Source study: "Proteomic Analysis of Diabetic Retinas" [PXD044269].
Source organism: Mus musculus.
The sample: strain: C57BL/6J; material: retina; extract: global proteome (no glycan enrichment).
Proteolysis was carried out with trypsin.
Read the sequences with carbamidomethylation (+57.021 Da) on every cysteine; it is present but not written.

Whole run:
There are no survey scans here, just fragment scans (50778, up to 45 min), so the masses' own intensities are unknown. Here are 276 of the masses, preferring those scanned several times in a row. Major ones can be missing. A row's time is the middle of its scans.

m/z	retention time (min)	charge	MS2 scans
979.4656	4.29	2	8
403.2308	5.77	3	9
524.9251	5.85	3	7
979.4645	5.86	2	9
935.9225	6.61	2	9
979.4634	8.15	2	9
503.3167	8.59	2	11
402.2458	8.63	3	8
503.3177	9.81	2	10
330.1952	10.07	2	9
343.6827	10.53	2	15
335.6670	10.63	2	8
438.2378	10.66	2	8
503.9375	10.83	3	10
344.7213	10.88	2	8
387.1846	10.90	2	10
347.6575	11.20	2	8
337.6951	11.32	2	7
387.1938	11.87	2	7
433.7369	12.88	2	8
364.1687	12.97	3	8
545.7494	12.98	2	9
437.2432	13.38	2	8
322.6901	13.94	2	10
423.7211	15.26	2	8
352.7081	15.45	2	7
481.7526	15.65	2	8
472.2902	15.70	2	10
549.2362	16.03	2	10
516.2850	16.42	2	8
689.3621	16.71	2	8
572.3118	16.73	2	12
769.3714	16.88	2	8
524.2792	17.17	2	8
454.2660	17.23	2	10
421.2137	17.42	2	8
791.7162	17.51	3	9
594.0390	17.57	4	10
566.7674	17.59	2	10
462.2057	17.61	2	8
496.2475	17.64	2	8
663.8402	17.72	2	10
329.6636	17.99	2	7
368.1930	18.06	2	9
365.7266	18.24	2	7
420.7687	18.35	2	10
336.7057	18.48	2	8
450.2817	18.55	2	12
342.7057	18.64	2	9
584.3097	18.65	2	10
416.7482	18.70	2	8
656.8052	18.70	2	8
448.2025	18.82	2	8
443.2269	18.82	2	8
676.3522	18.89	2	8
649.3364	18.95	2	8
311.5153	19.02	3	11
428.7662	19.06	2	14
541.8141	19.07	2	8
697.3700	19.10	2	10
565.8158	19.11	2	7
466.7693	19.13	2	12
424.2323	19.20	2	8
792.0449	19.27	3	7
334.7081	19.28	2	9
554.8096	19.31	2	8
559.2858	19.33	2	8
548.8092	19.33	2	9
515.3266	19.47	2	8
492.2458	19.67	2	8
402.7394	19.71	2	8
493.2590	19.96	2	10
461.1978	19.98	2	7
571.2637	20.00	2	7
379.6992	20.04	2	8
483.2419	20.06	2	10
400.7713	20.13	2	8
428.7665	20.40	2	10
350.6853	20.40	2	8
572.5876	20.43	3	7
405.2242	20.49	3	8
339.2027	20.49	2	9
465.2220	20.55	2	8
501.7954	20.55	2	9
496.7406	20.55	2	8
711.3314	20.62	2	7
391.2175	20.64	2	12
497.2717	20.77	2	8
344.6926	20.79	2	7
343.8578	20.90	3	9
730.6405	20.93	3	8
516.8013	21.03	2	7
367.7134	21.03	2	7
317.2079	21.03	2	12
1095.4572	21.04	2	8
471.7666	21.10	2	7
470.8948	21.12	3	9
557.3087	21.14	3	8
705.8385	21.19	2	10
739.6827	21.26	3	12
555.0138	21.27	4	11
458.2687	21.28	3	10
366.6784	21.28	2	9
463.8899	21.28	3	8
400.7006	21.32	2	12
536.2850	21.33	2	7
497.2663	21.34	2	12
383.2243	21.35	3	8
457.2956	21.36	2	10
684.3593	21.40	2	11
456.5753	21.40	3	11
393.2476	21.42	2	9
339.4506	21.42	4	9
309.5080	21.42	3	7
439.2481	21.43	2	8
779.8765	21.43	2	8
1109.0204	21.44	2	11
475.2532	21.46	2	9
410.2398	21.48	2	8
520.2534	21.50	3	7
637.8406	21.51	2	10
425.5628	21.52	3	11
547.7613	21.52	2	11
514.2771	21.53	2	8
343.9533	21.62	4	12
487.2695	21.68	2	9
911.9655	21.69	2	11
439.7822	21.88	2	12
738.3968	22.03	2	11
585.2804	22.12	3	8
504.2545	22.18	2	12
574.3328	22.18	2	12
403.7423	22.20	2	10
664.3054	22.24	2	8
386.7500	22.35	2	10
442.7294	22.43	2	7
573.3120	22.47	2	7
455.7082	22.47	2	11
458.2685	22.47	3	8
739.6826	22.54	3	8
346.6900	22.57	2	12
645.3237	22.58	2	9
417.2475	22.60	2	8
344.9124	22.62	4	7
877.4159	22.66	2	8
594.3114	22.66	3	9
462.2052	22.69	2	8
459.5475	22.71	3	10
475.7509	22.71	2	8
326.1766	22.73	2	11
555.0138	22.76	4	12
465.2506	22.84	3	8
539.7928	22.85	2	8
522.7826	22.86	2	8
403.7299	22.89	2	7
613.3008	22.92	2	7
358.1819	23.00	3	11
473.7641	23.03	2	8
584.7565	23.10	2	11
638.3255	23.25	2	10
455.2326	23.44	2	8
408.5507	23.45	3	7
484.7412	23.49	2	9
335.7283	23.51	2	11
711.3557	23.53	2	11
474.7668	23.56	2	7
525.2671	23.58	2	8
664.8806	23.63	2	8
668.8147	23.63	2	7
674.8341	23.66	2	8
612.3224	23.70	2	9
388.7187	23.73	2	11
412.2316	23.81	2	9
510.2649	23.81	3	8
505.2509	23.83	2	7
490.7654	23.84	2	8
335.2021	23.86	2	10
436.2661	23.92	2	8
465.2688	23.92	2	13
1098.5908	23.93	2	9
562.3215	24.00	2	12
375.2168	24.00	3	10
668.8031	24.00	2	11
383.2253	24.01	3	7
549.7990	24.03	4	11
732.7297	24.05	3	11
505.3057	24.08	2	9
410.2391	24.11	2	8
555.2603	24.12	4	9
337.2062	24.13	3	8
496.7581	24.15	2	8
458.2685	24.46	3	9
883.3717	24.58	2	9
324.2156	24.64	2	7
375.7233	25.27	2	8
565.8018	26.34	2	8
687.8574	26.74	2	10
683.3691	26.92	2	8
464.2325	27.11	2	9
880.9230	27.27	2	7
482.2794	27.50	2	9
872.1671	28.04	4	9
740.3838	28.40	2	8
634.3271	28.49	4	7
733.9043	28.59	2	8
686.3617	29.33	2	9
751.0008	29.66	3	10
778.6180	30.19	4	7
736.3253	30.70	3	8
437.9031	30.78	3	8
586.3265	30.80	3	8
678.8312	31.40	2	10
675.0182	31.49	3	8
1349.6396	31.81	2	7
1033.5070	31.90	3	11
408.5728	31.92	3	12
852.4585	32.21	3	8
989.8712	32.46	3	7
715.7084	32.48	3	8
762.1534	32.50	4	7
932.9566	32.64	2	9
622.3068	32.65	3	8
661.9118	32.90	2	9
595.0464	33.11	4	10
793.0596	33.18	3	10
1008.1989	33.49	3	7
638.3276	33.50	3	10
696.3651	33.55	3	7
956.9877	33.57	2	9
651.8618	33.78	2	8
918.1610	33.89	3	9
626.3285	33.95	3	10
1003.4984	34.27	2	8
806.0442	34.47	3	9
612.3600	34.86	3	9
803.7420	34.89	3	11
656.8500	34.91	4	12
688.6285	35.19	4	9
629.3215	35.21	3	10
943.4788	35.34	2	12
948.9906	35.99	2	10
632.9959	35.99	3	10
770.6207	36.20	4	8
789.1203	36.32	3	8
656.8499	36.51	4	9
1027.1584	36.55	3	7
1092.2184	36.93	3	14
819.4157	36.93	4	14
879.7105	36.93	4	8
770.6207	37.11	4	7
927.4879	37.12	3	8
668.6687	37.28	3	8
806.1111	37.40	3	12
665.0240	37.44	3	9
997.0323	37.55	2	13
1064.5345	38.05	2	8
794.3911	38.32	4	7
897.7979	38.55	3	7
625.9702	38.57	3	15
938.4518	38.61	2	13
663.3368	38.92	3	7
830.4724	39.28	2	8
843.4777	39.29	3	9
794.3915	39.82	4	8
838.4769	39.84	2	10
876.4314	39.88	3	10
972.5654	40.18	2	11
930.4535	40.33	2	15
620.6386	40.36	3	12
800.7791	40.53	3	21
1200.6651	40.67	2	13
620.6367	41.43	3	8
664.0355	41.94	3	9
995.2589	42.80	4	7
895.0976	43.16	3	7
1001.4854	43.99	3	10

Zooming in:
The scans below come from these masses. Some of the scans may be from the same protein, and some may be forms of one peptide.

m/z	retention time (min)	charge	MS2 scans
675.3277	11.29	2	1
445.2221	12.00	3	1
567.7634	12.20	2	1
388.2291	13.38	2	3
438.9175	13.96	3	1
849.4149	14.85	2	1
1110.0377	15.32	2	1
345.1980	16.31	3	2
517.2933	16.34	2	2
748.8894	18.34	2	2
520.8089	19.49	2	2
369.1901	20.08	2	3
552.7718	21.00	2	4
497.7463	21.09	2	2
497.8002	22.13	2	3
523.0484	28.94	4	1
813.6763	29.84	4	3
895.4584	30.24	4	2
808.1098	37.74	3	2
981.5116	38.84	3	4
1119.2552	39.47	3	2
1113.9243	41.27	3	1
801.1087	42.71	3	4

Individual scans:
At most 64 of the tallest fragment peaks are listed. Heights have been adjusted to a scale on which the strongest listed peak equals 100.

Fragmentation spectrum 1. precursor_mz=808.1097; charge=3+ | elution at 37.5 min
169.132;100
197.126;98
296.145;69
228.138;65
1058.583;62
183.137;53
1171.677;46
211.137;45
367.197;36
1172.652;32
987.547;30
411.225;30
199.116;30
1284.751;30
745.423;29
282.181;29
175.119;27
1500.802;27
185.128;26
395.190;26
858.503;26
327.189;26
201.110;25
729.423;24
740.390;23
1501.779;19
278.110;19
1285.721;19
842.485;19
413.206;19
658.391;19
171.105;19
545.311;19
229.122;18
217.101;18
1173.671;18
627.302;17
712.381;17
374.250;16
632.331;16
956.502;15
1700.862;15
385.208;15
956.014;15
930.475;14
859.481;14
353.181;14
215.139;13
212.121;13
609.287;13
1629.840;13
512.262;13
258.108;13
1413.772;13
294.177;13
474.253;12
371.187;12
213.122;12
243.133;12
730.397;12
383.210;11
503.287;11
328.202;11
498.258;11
Possible identities:
* ESPVVPLAESELLAEILEEARK: 0.99
Protein: Trans-1,2-dihydrobenzene-1,2-diol dehydrogenase (Dhdh, Q9DBB8)
Matched peaks: internal PLA = 282.181 | y3 = 374.250 | a4 = 385.208 | b4-H2O = 395.190 | internal PLAE = 411.225 | b4 = 413.206 | internal PLAES = 498.258 | y4 = 503.287 | b5 = 512.262 | y5 = 632.331 | y6 = 745.423 | y7 = 858.503 | y17^2+ = 956.014 | y8 = 987.547 | y9 = 1058.583 | y10 = 1171.677 | y11 = 1284.751 | y12 = 1413.772 | y13 = 1500.802 | y14 = 1629.840

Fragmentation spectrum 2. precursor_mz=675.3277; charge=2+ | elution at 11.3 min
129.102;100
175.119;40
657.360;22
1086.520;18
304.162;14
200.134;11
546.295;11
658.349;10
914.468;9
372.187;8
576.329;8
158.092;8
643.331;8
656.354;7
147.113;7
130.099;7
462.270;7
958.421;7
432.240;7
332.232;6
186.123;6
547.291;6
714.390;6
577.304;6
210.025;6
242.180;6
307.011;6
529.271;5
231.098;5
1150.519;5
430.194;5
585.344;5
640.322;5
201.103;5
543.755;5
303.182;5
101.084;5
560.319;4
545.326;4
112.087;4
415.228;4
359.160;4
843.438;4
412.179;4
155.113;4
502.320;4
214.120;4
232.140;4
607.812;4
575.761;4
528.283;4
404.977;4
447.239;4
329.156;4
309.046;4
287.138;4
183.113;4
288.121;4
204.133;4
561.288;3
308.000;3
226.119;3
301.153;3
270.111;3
Possible identities:
* AKGDAEEM[+15.9949]AQRK: 0.90
Protein: Band 4.1-like protein 2 (Epb41l2, O70318)
Matched peaks: imm R-NH3 = 112.087 | y1-H2O = 129.102 | y1 = 147.113 | b2-NH3 = 183.113 | b4 = 372.187 | y10^2+ = 575.761 | y5-CH4SO = 585.344 | p-CH4SO^2+ = 643.331 | y6-CH4SO = 714.390 | y8-CH4SO = 914.468 | y10-CH4SO = 1086.520 | y10 = 1150.519

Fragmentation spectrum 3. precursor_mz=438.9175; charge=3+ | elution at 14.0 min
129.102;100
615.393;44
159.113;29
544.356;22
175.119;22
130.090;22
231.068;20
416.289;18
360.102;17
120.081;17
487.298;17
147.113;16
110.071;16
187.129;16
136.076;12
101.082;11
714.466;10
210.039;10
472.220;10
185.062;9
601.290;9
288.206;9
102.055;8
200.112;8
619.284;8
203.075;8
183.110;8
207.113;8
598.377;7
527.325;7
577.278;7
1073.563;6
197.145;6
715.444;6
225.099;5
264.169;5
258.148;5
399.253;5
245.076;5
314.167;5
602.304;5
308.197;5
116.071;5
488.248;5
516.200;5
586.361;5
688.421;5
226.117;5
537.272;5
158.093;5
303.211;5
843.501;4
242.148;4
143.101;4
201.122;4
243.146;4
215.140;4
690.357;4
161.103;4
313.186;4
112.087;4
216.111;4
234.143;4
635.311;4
Possible identities:
* LKDDEVAQLRK: 0.99
Protein: L-lactate dehydrogenase B chain (Ldhb, P16125)
Matched peaks: imm E = 102.055 | imm R-NH3 = 112.087 | y1-H2O = 129.102 | y1 = 147.113 | y4-NH3^2+ = 264.169 | y2 = 303.211 | y5^2+ = 308.197 | internal AQL = 313.186 | internal DDE = 360.102 | y4-NH3 = 527.325 | y4 = 544.356 | y5-NH3 = 598.377 | b5 = 601.290 | y5 = 615.393 | y6 = 714.466 | y7 = 843.501 | y9 = 1073.563

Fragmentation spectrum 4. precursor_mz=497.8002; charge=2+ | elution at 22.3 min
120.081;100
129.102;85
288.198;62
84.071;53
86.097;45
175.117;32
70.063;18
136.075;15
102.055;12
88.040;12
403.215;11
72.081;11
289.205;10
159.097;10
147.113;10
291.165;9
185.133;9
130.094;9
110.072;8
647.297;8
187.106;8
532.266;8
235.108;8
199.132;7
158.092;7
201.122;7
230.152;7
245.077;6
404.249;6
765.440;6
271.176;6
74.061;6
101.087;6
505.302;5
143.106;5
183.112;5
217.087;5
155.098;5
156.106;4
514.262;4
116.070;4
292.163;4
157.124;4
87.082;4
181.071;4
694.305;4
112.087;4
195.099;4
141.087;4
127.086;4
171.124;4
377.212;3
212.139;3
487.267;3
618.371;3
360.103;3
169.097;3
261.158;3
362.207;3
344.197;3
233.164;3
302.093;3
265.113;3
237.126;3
Possible identities:
* TKFLTLGSK: 0.99
Protein: Band 4.1-like protein 2 (Epb41l2, O70318)
Matched peaks: a1 = 74.061 | imm L/I = 86.097 | imm F = 120.081 | y1-H2O = 129.102 | y1 = 147.113 | b2-H2O = 212.139 | b2 = 230.152 | y3 = 291.165 | internal FLT-H2O = 344.197 | internal FLT = 362.207 | b3 = 377.212 | y4 = 404.249 | y5 = 505.302 | y6 = 618.371 | y7 = 765.440

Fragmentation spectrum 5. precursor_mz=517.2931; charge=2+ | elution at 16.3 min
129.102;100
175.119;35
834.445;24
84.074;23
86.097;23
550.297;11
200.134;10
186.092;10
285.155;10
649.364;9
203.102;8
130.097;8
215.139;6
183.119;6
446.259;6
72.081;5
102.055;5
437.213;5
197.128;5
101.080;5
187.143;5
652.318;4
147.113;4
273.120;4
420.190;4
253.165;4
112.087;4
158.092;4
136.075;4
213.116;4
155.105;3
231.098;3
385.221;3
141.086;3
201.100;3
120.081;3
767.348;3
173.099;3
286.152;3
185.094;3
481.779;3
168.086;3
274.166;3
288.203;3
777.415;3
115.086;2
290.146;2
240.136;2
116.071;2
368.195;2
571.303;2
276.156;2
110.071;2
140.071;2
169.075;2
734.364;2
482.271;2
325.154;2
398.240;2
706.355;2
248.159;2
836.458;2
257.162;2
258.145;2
Possible identities:
* AKGQVLFDR: 0.99
Protein: Band 4.1-like protein 2 (Epb41l2, O70318)
Matched peaks: imm V = 72.081 | imm L/I = 86.097 | imm R-NH3 = 112.087 | imm F = 120.081 | y1-NH3 = 158.092 | y1 = 175.119 | b3-NH3 = 240.136 | b3 = 257.162 | y2-NH3 = 273.120 | internal GQV = 285.155 | y2 = 290.146 | b4-NH3 = 368.195 | b4 = 385.221 | internal GQVL = 398.240 | y3-NH3 = 420.190 | y3 = 437.213 | y8^2+ = 481.779 | y4 = 550.297 | y5 = 649.364 | y6 = 777.415 | y7 = 834.445

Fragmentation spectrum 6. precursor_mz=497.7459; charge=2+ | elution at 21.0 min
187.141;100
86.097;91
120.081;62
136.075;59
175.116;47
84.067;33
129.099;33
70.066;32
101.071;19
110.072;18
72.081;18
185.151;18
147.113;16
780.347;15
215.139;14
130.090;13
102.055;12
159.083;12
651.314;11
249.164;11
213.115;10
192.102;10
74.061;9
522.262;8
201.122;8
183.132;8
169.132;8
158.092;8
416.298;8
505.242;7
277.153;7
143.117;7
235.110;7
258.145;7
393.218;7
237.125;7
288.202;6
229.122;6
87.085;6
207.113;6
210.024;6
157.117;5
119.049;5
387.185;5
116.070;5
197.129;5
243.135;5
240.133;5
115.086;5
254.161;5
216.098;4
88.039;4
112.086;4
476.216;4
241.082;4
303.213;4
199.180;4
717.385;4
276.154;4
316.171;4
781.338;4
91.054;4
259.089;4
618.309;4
Possible identities:
* TLEEEFAR: 0.99
Protein: STE20-like serine/threonine-protein kinase (Slk, O54988)
Matched peaks: a1 = 74.061 | imm L/I = 86.097 | imm E = 102.055 | imm R-NH3 = 112.086 | imm F = 120.081 | y1-NH3 = 158.092 | y1 = 175.116 | a2 = 187.141 | b2-H2O = 197.129 | b2 = 215.139 | internal EE-H2O = 241.082 | internal EE = 259.089 | y3 = 393.218 | y4-NH3 = 505.242 | y4 = 522.262 | y5 = 651.314 | y6 = 780.347

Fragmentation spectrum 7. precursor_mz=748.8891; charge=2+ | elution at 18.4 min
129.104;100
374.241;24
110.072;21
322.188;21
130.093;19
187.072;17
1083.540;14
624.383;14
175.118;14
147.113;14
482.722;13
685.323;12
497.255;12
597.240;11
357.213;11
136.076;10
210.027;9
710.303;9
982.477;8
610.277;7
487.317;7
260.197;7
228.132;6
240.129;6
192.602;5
Possible identities:
* EGVKTENDHINLK: 0.99
Protein: Small ubiquitin-related modifier 3 (Sumo3, Q9Z172)
Matched peaks: imm H = 110.072 | y1-H2O = 129.104 | y1 = 147.113 | b2 = 187.072 | y2 = 260.197 | y3-NH3 = 357.213 | y3 = 374.241 | y4 = 487.317 | b11-H2O^2+ = 610.277 | y5 = 624.383 | y8 = 982.477 | y9 = 1083.540

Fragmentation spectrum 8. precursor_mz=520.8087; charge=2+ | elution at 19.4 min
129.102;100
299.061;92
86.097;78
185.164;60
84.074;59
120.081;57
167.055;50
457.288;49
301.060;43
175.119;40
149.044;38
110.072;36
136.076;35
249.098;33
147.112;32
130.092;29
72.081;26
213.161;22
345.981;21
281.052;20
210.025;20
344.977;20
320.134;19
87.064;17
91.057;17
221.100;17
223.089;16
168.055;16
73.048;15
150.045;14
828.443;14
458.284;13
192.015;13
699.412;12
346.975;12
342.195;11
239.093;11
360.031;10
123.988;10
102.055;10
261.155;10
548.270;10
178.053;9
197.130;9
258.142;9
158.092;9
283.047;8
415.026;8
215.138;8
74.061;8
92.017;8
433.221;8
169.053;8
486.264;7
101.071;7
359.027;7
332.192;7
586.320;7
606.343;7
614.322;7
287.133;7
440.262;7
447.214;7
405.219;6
Possible identities:
* LVEIEPGKR: 0.99
Protein: Ras-related protein Rab-39B (Rab39b, Q8BHC1)
Matched peaks: imm V = 72.081 | imm L/I = 86.097 | imm E = 102.055 | y1-NH3 = 158.092 | y1 = 175.119 | a2 = 185.164 | b2 = 213.161 | y4-NH3 = 440.262 | y4 = 457.288 | y5 = 586.320 | y6 = 699.412 | y7 = 828.443
Apparently also in the isolation window: KTGQAAGFSYTDANK [z=3] - y1 = 147.112 | y2 = 261.155 | y3 = 332.192 | b5 = 486.264 | y5 = 548.270 | b7 = 614.322

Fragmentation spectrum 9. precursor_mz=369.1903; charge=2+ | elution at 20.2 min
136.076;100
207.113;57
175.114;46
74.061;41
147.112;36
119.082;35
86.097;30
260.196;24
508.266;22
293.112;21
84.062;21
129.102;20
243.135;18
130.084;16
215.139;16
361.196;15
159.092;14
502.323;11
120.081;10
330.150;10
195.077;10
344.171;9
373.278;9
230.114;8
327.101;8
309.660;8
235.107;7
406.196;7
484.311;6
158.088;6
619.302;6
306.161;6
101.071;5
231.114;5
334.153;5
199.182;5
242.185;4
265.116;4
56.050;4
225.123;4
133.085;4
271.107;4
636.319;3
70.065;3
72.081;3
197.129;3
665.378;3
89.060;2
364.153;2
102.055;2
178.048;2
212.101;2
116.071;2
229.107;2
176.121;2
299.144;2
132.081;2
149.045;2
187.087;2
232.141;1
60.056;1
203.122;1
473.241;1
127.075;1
Possible identities: unidentified

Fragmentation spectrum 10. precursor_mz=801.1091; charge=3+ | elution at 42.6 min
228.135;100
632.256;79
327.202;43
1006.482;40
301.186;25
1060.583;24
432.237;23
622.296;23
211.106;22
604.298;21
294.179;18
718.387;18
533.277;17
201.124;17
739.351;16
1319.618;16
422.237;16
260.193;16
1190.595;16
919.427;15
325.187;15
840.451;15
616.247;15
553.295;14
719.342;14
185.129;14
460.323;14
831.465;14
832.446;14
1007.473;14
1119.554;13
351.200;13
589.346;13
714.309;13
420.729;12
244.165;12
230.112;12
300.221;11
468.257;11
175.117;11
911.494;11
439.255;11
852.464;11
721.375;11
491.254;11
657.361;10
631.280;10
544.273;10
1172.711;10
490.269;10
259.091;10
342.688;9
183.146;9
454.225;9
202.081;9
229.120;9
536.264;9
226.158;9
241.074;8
Possible identities: none found

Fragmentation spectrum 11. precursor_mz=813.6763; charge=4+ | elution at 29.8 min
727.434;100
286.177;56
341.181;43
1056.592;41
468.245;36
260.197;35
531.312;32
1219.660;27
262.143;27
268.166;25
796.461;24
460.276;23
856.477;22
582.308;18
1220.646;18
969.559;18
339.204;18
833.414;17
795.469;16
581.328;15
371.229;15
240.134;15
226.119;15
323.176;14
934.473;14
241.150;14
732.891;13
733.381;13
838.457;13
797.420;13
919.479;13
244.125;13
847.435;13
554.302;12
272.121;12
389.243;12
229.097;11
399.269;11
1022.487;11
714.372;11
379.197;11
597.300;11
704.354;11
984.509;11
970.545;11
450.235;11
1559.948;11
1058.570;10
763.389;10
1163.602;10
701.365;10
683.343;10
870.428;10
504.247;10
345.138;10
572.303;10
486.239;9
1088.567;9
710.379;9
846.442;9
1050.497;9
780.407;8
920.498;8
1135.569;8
Possible identities:
* SVVLM[+15.9949]SHLGRPDGVPMPDKYSLEPVAAELK: 0.85
* something unlisted: 0.15
Protein: Phosphoglycerate kinase 1 (Pgk1, P09411)
Matched peaks: y2 = 260.197 | b3-H2O = 268.166 | b3 = 286.177 | internal PVAA = 339.204 | internal PDK = 341.181 | y3-H2O = 371.229 | internal KYS = 379.197 | y3 = 389.243 | y4 = 460.276 | internal PVAAE = 468.245 | internal PDKY = 504.247 | y5 = 531.312 | internal PVAAEL = 581.328 | b17^3+ = 597.300 | b13^2+ = 683.343 | y7 = 727.434 | b14^2+ = 732.891 | y14^2+ = 780.407 | y8-H2O = 838.457 | y8 = 856.477 | y9 = 969.559 | y10 = 1056.592 | y11 = 1219.660

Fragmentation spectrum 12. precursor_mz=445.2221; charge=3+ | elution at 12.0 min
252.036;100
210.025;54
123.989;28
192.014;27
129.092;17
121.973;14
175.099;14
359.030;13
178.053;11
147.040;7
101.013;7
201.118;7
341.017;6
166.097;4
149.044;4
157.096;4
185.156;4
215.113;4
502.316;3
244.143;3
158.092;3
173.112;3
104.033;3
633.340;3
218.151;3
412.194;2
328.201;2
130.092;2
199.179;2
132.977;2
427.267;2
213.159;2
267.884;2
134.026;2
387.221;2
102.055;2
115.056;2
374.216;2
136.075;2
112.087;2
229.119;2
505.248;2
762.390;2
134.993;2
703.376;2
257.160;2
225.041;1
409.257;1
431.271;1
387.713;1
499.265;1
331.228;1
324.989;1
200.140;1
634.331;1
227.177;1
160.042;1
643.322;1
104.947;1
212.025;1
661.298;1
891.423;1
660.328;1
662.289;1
Possible identities:
* AKGDAEEMAQRK: 0.90
Protein: Band 4.1-like protein 2 (Epb41l2, O70318)
Matched peaks: imm E = 102.055 | imm R-NH3 = 112.087 | b2 = 200.140 | b3 = 257.160 | y3 = 431.271 | y4 = 502.316 | y5 = 633.340 | y6 = 762.390 | y7 = 891.423

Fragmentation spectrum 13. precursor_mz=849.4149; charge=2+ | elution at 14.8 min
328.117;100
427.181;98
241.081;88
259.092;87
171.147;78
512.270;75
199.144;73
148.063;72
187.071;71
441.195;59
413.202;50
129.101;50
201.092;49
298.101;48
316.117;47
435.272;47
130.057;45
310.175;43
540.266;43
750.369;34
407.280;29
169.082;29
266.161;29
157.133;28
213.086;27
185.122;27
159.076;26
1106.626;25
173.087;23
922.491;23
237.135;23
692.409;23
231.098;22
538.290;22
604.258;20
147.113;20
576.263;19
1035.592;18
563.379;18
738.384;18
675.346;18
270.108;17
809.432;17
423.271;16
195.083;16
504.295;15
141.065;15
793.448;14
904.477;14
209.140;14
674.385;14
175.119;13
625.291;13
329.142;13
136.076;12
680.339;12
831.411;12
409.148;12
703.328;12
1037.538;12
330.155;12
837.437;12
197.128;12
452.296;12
Possible identities:
* VVVHKETELAEEGEE: 0.99
Protein: Band 4.1-like protein 2 (Epb41l2, O70318)
Matched peaks: y1 = 148.063 | a2 = 171.147 | b2 = 199.144 | y2-H2O = 259.092 | y3-H2O = 316.117 | b4 = 435.272 | b6 = 692.409 | b7 = 793.448 | b8-H2O = 904.477 | b8 = 922.491 | b9 = 1035.592 | b10 = 1106.626

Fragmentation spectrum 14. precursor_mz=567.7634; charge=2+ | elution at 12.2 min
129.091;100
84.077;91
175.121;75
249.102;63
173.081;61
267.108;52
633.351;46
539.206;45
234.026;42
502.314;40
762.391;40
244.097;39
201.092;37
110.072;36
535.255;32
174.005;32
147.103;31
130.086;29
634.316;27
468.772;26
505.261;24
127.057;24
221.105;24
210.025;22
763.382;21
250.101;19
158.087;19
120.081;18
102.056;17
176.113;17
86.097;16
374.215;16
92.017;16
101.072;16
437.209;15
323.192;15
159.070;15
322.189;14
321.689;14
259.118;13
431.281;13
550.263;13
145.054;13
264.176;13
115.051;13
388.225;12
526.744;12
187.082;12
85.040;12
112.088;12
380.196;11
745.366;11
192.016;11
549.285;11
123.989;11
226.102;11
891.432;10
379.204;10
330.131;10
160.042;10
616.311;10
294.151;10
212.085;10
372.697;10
Relative to scan 12, the neutral mass is about 199.13 Da lighter. Shared peaks include scan 12's y3, y4, y5, y6 and y7.
Possible identities:
* GDAEEMAQRK: 0.99
Protein: Band 4.1-like protein 2 (Epb41l2, O70318)
Matched peaks: imm Q = 101.072 | imm E = 102.056 | imm R-NH3 = 112.088 | y1-NH3 = 130.086 | b3 = 244.097 | y6-H2O^2+ = 372.697 | y3 = 431.281 | y7-H2O^2+ = 437.209 | y4 = 502.314 | y5-NH3 = 616.311 | y5 = 633.351 | y6-NH3 = 745.366 | y6 = 762.391 | y7 = 891.432

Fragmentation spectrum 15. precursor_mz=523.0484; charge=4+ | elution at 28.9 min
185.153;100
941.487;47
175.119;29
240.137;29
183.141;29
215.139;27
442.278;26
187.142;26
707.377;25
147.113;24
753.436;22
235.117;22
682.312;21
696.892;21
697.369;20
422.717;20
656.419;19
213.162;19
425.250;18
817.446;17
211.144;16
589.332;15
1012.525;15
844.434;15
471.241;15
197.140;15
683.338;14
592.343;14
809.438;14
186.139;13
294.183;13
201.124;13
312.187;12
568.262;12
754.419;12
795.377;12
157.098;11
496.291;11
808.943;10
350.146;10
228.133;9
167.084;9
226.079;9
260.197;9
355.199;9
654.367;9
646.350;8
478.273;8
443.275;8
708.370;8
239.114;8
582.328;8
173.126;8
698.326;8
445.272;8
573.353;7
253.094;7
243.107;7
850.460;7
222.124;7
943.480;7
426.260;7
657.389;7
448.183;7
Possible identities: not identified

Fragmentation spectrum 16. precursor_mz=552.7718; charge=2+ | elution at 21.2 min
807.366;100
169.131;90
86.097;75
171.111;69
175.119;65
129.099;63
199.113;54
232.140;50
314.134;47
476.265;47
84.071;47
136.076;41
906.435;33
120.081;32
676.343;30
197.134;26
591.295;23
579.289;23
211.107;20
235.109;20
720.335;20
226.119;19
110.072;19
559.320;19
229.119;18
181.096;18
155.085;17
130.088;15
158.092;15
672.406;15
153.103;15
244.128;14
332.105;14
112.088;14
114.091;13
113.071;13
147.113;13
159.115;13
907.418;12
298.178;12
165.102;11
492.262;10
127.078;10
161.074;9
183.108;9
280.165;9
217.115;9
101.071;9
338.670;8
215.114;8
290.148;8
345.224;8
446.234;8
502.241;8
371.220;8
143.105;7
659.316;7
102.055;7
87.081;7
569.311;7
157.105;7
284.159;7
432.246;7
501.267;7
Possible identities:
* TPVSEDMLGR: 0.99
Protein: V-type proton ATPase subunit B, brain isoform (Atp6v1b2, P62814) (or a close relative)
Matched peaks: imm L/I = 86.097 | imm E = 102.055 | imm R-NH3 = 112.088 | y1-NH3 = 158.092 | a2 = 171.111 | y1 = 175.119 | b2-H2O = 181.096 | y2-NH3 = 215.114 | y2 = 232.140 | b3-H2O = 280.165 | internal PVS = 284.159 | b3 = 298.178 | y3 = 345.224 | y4 = 476.265 | y5 = 591.295 | y6 = 720.335 | y7 = 807.366 | y8 = 906.435

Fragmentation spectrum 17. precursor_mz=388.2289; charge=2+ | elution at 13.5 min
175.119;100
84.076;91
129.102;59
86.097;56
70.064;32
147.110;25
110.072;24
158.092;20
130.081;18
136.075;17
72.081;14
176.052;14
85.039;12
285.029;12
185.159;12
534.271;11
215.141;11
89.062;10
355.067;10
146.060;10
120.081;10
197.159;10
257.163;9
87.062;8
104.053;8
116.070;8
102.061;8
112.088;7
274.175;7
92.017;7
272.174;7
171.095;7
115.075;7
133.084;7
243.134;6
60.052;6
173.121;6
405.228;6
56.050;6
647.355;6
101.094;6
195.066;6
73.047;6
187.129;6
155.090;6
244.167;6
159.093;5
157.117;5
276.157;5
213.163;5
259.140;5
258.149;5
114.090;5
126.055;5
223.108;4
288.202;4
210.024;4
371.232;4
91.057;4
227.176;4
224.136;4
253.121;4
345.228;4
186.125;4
Possible identities: no reliable match

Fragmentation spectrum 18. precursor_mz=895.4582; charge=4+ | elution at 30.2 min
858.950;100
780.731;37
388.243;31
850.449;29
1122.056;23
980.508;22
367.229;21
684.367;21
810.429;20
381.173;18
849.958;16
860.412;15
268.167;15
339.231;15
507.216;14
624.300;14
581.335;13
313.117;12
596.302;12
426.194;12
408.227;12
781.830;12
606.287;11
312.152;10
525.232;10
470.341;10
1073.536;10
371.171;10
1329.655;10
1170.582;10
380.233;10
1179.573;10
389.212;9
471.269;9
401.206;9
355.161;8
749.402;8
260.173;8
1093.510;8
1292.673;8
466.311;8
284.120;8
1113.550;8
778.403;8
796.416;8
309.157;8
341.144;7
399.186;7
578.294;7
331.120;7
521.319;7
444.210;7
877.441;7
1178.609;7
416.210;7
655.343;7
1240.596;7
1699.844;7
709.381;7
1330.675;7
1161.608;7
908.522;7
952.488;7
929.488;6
Possible identities:
* SLDGAPIGVVDQSPPGEGSVPGPGVISYTTIQDGRR: 0.90
Protein: Band 4.1-like protein 2 (Epb41l2, O70318)
Matched peaks: internal PGE = 284.120 | internal DQS = 331.120 | internal DGAP = 341.144 | b4-H2O = 355.161 | internal PIGV = 367.229 | internal PPGE = 381.173 | y3 = 388.243 | a5 = 416.210 | b5-H2O = 426.194 | b5 = 444.210 | y11^2+ = 655.343 | y23^3+ = 780.731 | b9 = 810.429 | y16-H2O^2+ = 849.958 | y16-NH3^2+ = 850.449 | y16^2+ = 858.950 | y8-NH3 = 929.488 | y19^2+ = 980.508 | y21^2+ = 1073.536 | y22-NH3^2+ = 1113.550 | y22^2+ = 1122.056 | y23-H2O^2+ = 1161.608 | y23^2+ = 1170.582 | y10-NH3 = 1179.573 | y11-NH3 = 1292.673 | y16-NH3 = 1699.844

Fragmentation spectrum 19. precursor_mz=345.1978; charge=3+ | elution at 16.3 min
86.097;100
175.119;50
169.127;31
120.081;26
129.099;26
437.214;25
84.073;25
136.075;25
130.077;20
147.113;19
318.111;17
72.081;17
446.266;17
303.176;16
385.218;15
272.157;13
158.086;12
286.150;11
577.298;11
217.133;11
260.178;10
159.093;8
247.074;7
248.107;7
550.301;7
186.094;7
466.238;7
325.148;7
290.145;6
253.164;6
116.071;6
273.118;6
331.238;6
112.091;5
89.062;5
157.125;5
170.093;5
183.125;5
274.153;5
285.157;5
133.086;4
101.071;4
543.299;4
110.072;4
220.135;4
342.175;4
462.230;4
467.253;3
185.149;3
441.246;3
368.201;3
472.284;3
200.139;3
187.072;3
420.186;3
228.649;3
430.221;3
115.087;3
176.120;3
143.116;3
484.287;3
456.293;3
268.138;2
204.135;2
The same neutral mass as scan 5, in a different charge state and at about the same time. The peaks in common include scan 5's b4, y1, y2, y3 and y4.
Possible identities:
* AKGQVLFDR: 0.99
Protein: Band 4.1-like protein 2 (Epb41l2, O70318)
Matched peaks: imm V = 72.081 | imm L/I = 86.097 | imm Q = 101.071 | b3-H2O^2+ = 120.081 | y1 = 175.119 | y1 M+1 = 176.120 | b2 = 200.139 | y2-NH3 = 273.118 | internal GQV = 285.157 | y2 = 290.145 | b4 = 385.218 | y3-NH3 = 420.186 | y3 = 437.214 | a5 = 456.293 | b5 = 484.287 | y4 = 550.301

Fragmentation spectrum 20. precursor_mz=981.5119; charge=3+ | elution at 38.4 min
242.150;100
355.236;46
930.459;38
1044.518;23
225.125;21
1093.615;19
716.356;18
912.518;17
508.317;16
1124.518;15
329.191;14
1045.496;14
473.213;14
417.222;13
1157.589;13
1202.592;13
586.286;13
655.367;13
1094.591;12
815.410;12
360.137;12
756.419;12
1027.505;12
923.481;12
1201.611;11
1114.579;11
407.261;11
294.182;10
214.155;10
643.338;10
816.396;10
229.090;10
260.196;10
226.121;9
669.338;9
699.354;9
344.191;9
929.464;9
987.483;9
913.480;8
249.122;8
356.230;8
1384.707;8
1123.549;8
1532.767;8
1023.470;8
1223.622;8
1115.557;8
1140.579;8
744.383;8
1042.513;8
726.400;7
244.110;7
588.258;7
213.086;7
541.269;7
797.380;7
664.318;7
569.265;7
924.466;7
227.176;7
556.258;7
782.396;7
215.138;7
Possible identities:
* IQLINNM[+15.9949]LDKVNEMIIGGGM[+15.9949]AFTFLK: 0.45
* IQLINNMLDKVNEM[+15.9949]IIGGGM[+15.9949]AFTFLK: 0.40
Protein: Phosphoglycerate kinase 1 (Pgk1, P09411)
Matched peaks (first sequence): a2 = 214.155 | b2-NH3 = 225.125 | internal LI = 227.176 | internal NN = 229.090 | b2 = 242.150 | internal FT = 249.122 | y2 = 260.196 | b3 = 355.236 | y3 = 407.261 | y4 = 508.317 | y8 = 930.459 | y9 = 987.483 | y10-NH3 = 1027.505 | y10 = 1044.518 | y20-NH3^2+ = 1115.557 | y11-NH3 = 1140.579 | y11 = 1157.589 | y13-NH3 = 1384.707
Apparently also in the isolation window: YRIPADVDPLTITSSLSSDGVLTVNGPR [z=3] - y3 = 329.191 | y9 = 912.518 | y11 = 1114.579 | y12 = 1201.611

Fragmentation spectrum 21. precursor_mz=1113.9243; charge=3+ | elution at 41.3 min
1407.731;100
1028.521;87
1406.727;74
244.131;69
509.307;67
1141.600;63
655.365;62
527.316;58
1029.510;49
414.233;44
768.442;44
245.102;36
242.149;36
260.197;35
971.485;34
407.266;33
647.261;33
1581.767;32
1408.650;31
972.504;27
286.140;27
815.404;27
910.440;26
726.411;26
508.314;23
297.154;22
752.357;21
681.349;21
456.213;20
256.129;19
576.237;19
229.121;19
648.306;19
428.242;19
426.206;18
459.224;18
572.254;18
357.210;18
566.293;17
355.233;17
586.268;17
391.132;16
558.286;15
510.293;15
Possible identities:
* VADKIQLINNMLDKVNEM[+15.9949]IIGGGMAFTFLK: 0.45
* VADKIQLINNM[+15.9949]LDKVNEMIIGGGMAFTFLK: 0.45
Protein: Phosphoglycerate kinase 1 (Pgk1, P09411)
Matched peaks (first sequence): internal IQ = 242.149 | y2 = 260.197 | b3 = 286.140 | internal IQL = 355.233 | internal DKI = 357.210 | y3 = 407.266 | b4 = 414.233 | y4 = 508.314 | b5-H2O = 509.307 | b5-NH3 = 510.293 | b5 = 527.316 | b6 = 655.365 | y6 = 726.411 | y9 = 971.485 | y10 = 1028.521 | y11 = 1141.600 | b26-H2O^2+ = 1407.731

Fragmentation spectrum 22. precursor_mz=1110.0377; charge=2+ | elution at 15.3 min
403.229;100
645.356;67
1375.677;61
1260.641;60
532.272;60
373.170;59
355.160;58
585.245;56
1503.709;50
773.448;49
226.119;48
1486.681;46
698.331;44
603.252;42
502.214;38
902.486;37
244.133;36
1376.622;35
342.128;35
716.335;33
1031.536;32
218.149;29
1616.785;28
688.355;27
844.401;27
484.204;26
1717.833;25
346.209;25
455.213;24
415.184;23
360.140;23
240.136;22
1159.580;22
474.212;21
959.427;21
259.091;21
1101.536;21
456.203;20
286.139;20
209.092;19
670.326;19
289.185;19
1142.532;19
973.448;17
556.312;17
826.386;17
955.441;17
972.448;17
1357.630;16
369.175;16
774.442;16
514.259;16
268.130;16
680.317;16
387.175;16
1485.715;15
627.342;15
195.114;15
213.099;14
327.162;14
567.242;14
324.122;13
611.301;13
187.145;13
Possible identities:
* DKEETIQDTQEEKLEGGAAK: 0.99
Protein: Band 4.1-like protein 2 (Epb41l2, O70318)
Matched peaks: y2 = 218.149 | b2-H2O = 226.119 | b2 = 244.133 | internal EE = 259.091 | y3 = 289.185 | internal EET-H2O = 342.128 | y4 = 346.209 | b3-H2O = 355.160 | internal EET = 360.140 | b3 = 373.170 | y5 = 403.229 | b4-H2O = 484.204 | b4 = 502.214 | y6-H2O = 514.259 | y6 = 532.272 | b5-H2O = 585.245 | b5 = 603.252 | y7-H2O = 627.342 | y7 = 645.356 | b6-H2O = 698.331 | b6 = 716.335 | y8 = 773.448 | b7-H2O = 826.386 | b7 = 844.401 | y9 = 902.486 | b8 = 959.427 | y10 = 1031.536 | p-NH3^2+ = 1101.536 | y11 = 1159.580 | y12 = 1260.641 | y13 = 1375.677 | y14-H2O = 1485.715 | y14-NH3 = 1486.681 | y14 = 1503.709 | y15 = 1616.785 | y16 = 1717.833

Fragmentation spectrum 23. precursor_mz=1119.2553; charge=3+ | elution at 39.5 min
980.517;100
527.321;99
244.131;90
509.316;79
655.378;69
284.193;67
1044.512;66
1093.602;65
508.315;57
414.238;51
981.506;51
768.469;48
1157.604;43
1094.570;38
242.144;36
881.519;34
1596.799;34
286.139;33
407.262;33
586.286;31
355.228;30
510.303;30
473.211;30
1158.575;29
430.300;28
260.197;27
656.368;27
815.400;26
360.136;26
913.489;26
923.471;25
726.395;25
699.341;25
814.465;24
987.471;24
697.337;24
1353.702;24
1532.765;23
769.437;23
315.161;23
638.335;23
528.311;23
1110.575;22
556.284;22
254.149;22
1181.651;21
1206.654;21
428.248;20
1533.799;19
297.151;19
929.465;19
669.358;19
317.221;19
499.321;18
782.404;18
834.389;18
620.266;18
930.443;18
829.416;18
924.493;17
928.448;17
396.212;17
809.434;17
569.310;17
Possible identities:
* VADKIQLINNM[+15.9949]LDKVNEMIIGGGM[+15.9949]AFTFLK: 0.75
* VADKIQLINNMLDKVNEM[+15.9949]IIGGGM[+15.9949]AFTFLK: 0.15
Protein: Phosphoglycerate kinase 1 (Pgk1, P09411)
Matched peaks (first sequence): y2 = 260.197 | b3 = 286.139 | y3 = 407.262 | b4 = 414.238 | internal ADKI = 428.248 | a5 = 499.321 | y4 = 508.315 | b5-H2O = 509.316 | b5 = 527.321 | b6 = 655.378 | b7 = 768.469 | b16^2+ = 913.489 | y10-CH4SO = 980.517 | y10 = 1044.512 | y11-CH4SO = 1093.602 | y11 = 1157.604 | b29-NH3^2+ = 1596.799

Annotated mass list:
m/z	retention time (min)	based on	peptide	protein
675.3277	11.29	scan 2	AKGDAEEM[+15.9949]AQRK	Epb41l2
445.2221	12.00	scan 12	AKGDAEEMAQRK	Epb41l2
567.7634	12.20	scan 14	GDAEEMAQRK	Epb41l2
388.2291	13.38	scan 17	not assigned	-
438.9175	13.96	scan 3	LKDDEVAQLRK	Ldhb
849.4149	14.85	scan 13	VVVHKETELAEEGEE	Epb41l2
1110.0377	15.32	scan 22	DKEETIQDTQEEKLEGGAAK	Epb41l2
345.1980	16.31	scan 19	AKGQVLFDR	Epb41l2
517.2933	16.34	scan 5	AKGQVLFDR	Epb41l2
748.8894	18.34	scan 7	EGVKTENDHINLK	Sumo3
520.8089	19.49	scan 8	LVEIEPGKR	Rab39b
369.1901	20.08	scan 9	not assigned	-
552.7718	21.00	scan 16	TPVSEDMLGR	Atp6v1b2 (or a close relative)
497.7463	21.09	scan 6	TLEEEFAR	Slk
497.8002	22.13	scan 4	TKFLTLGSK	Epb41l2
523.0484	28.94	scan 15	not assigned	-
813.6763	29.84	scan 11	SVVLM[+15.9949]SHLGRPDGVPMPDKYSLEPVAAELK	Pgk1
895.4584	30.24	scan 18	SLDGAPIGVVDQSPPGEGSVPGPGVISYTTIQDGRR	Epb41l2
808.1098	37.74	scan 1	ESPVVPLAESELLAEILEEARK	Dhdh
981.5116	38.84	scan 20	IQLINNM[+15.9949]LDKVNEMIIGGGM[+15.9949]AFTFLK (site uncertain)	Pgk1
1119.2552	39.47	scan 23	VADKIQLINNM[+15.9949]LDKVNEMIIGGGM[+15.9949]AFTFLK (site uncertain)	Pgk1
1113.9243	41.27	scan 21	VADKIQLINNMLDKVNEM[+15.9949]IIGGGMAFTFLK (site uncertain)	Pgk1
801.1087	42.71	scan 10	not assigned	-

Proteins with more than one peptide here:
- Scans 2, 4, 5, 12, 13, 14, 18, 19 and 22: 7 peptides of Band 4.1-like protein 2 (Epb41l2, O70318). These scans cover residues 124-135, 165-184, 231-239, 499-507, 543-578 and 974-988 of its 988 residues.
- Scans 11, 20, 21 and 23: 3 peptides of Phosphoglycerate kinase 1 (Pgk1, P09411). These scans cover residues 57-86 and 217-246 of its 417 residues.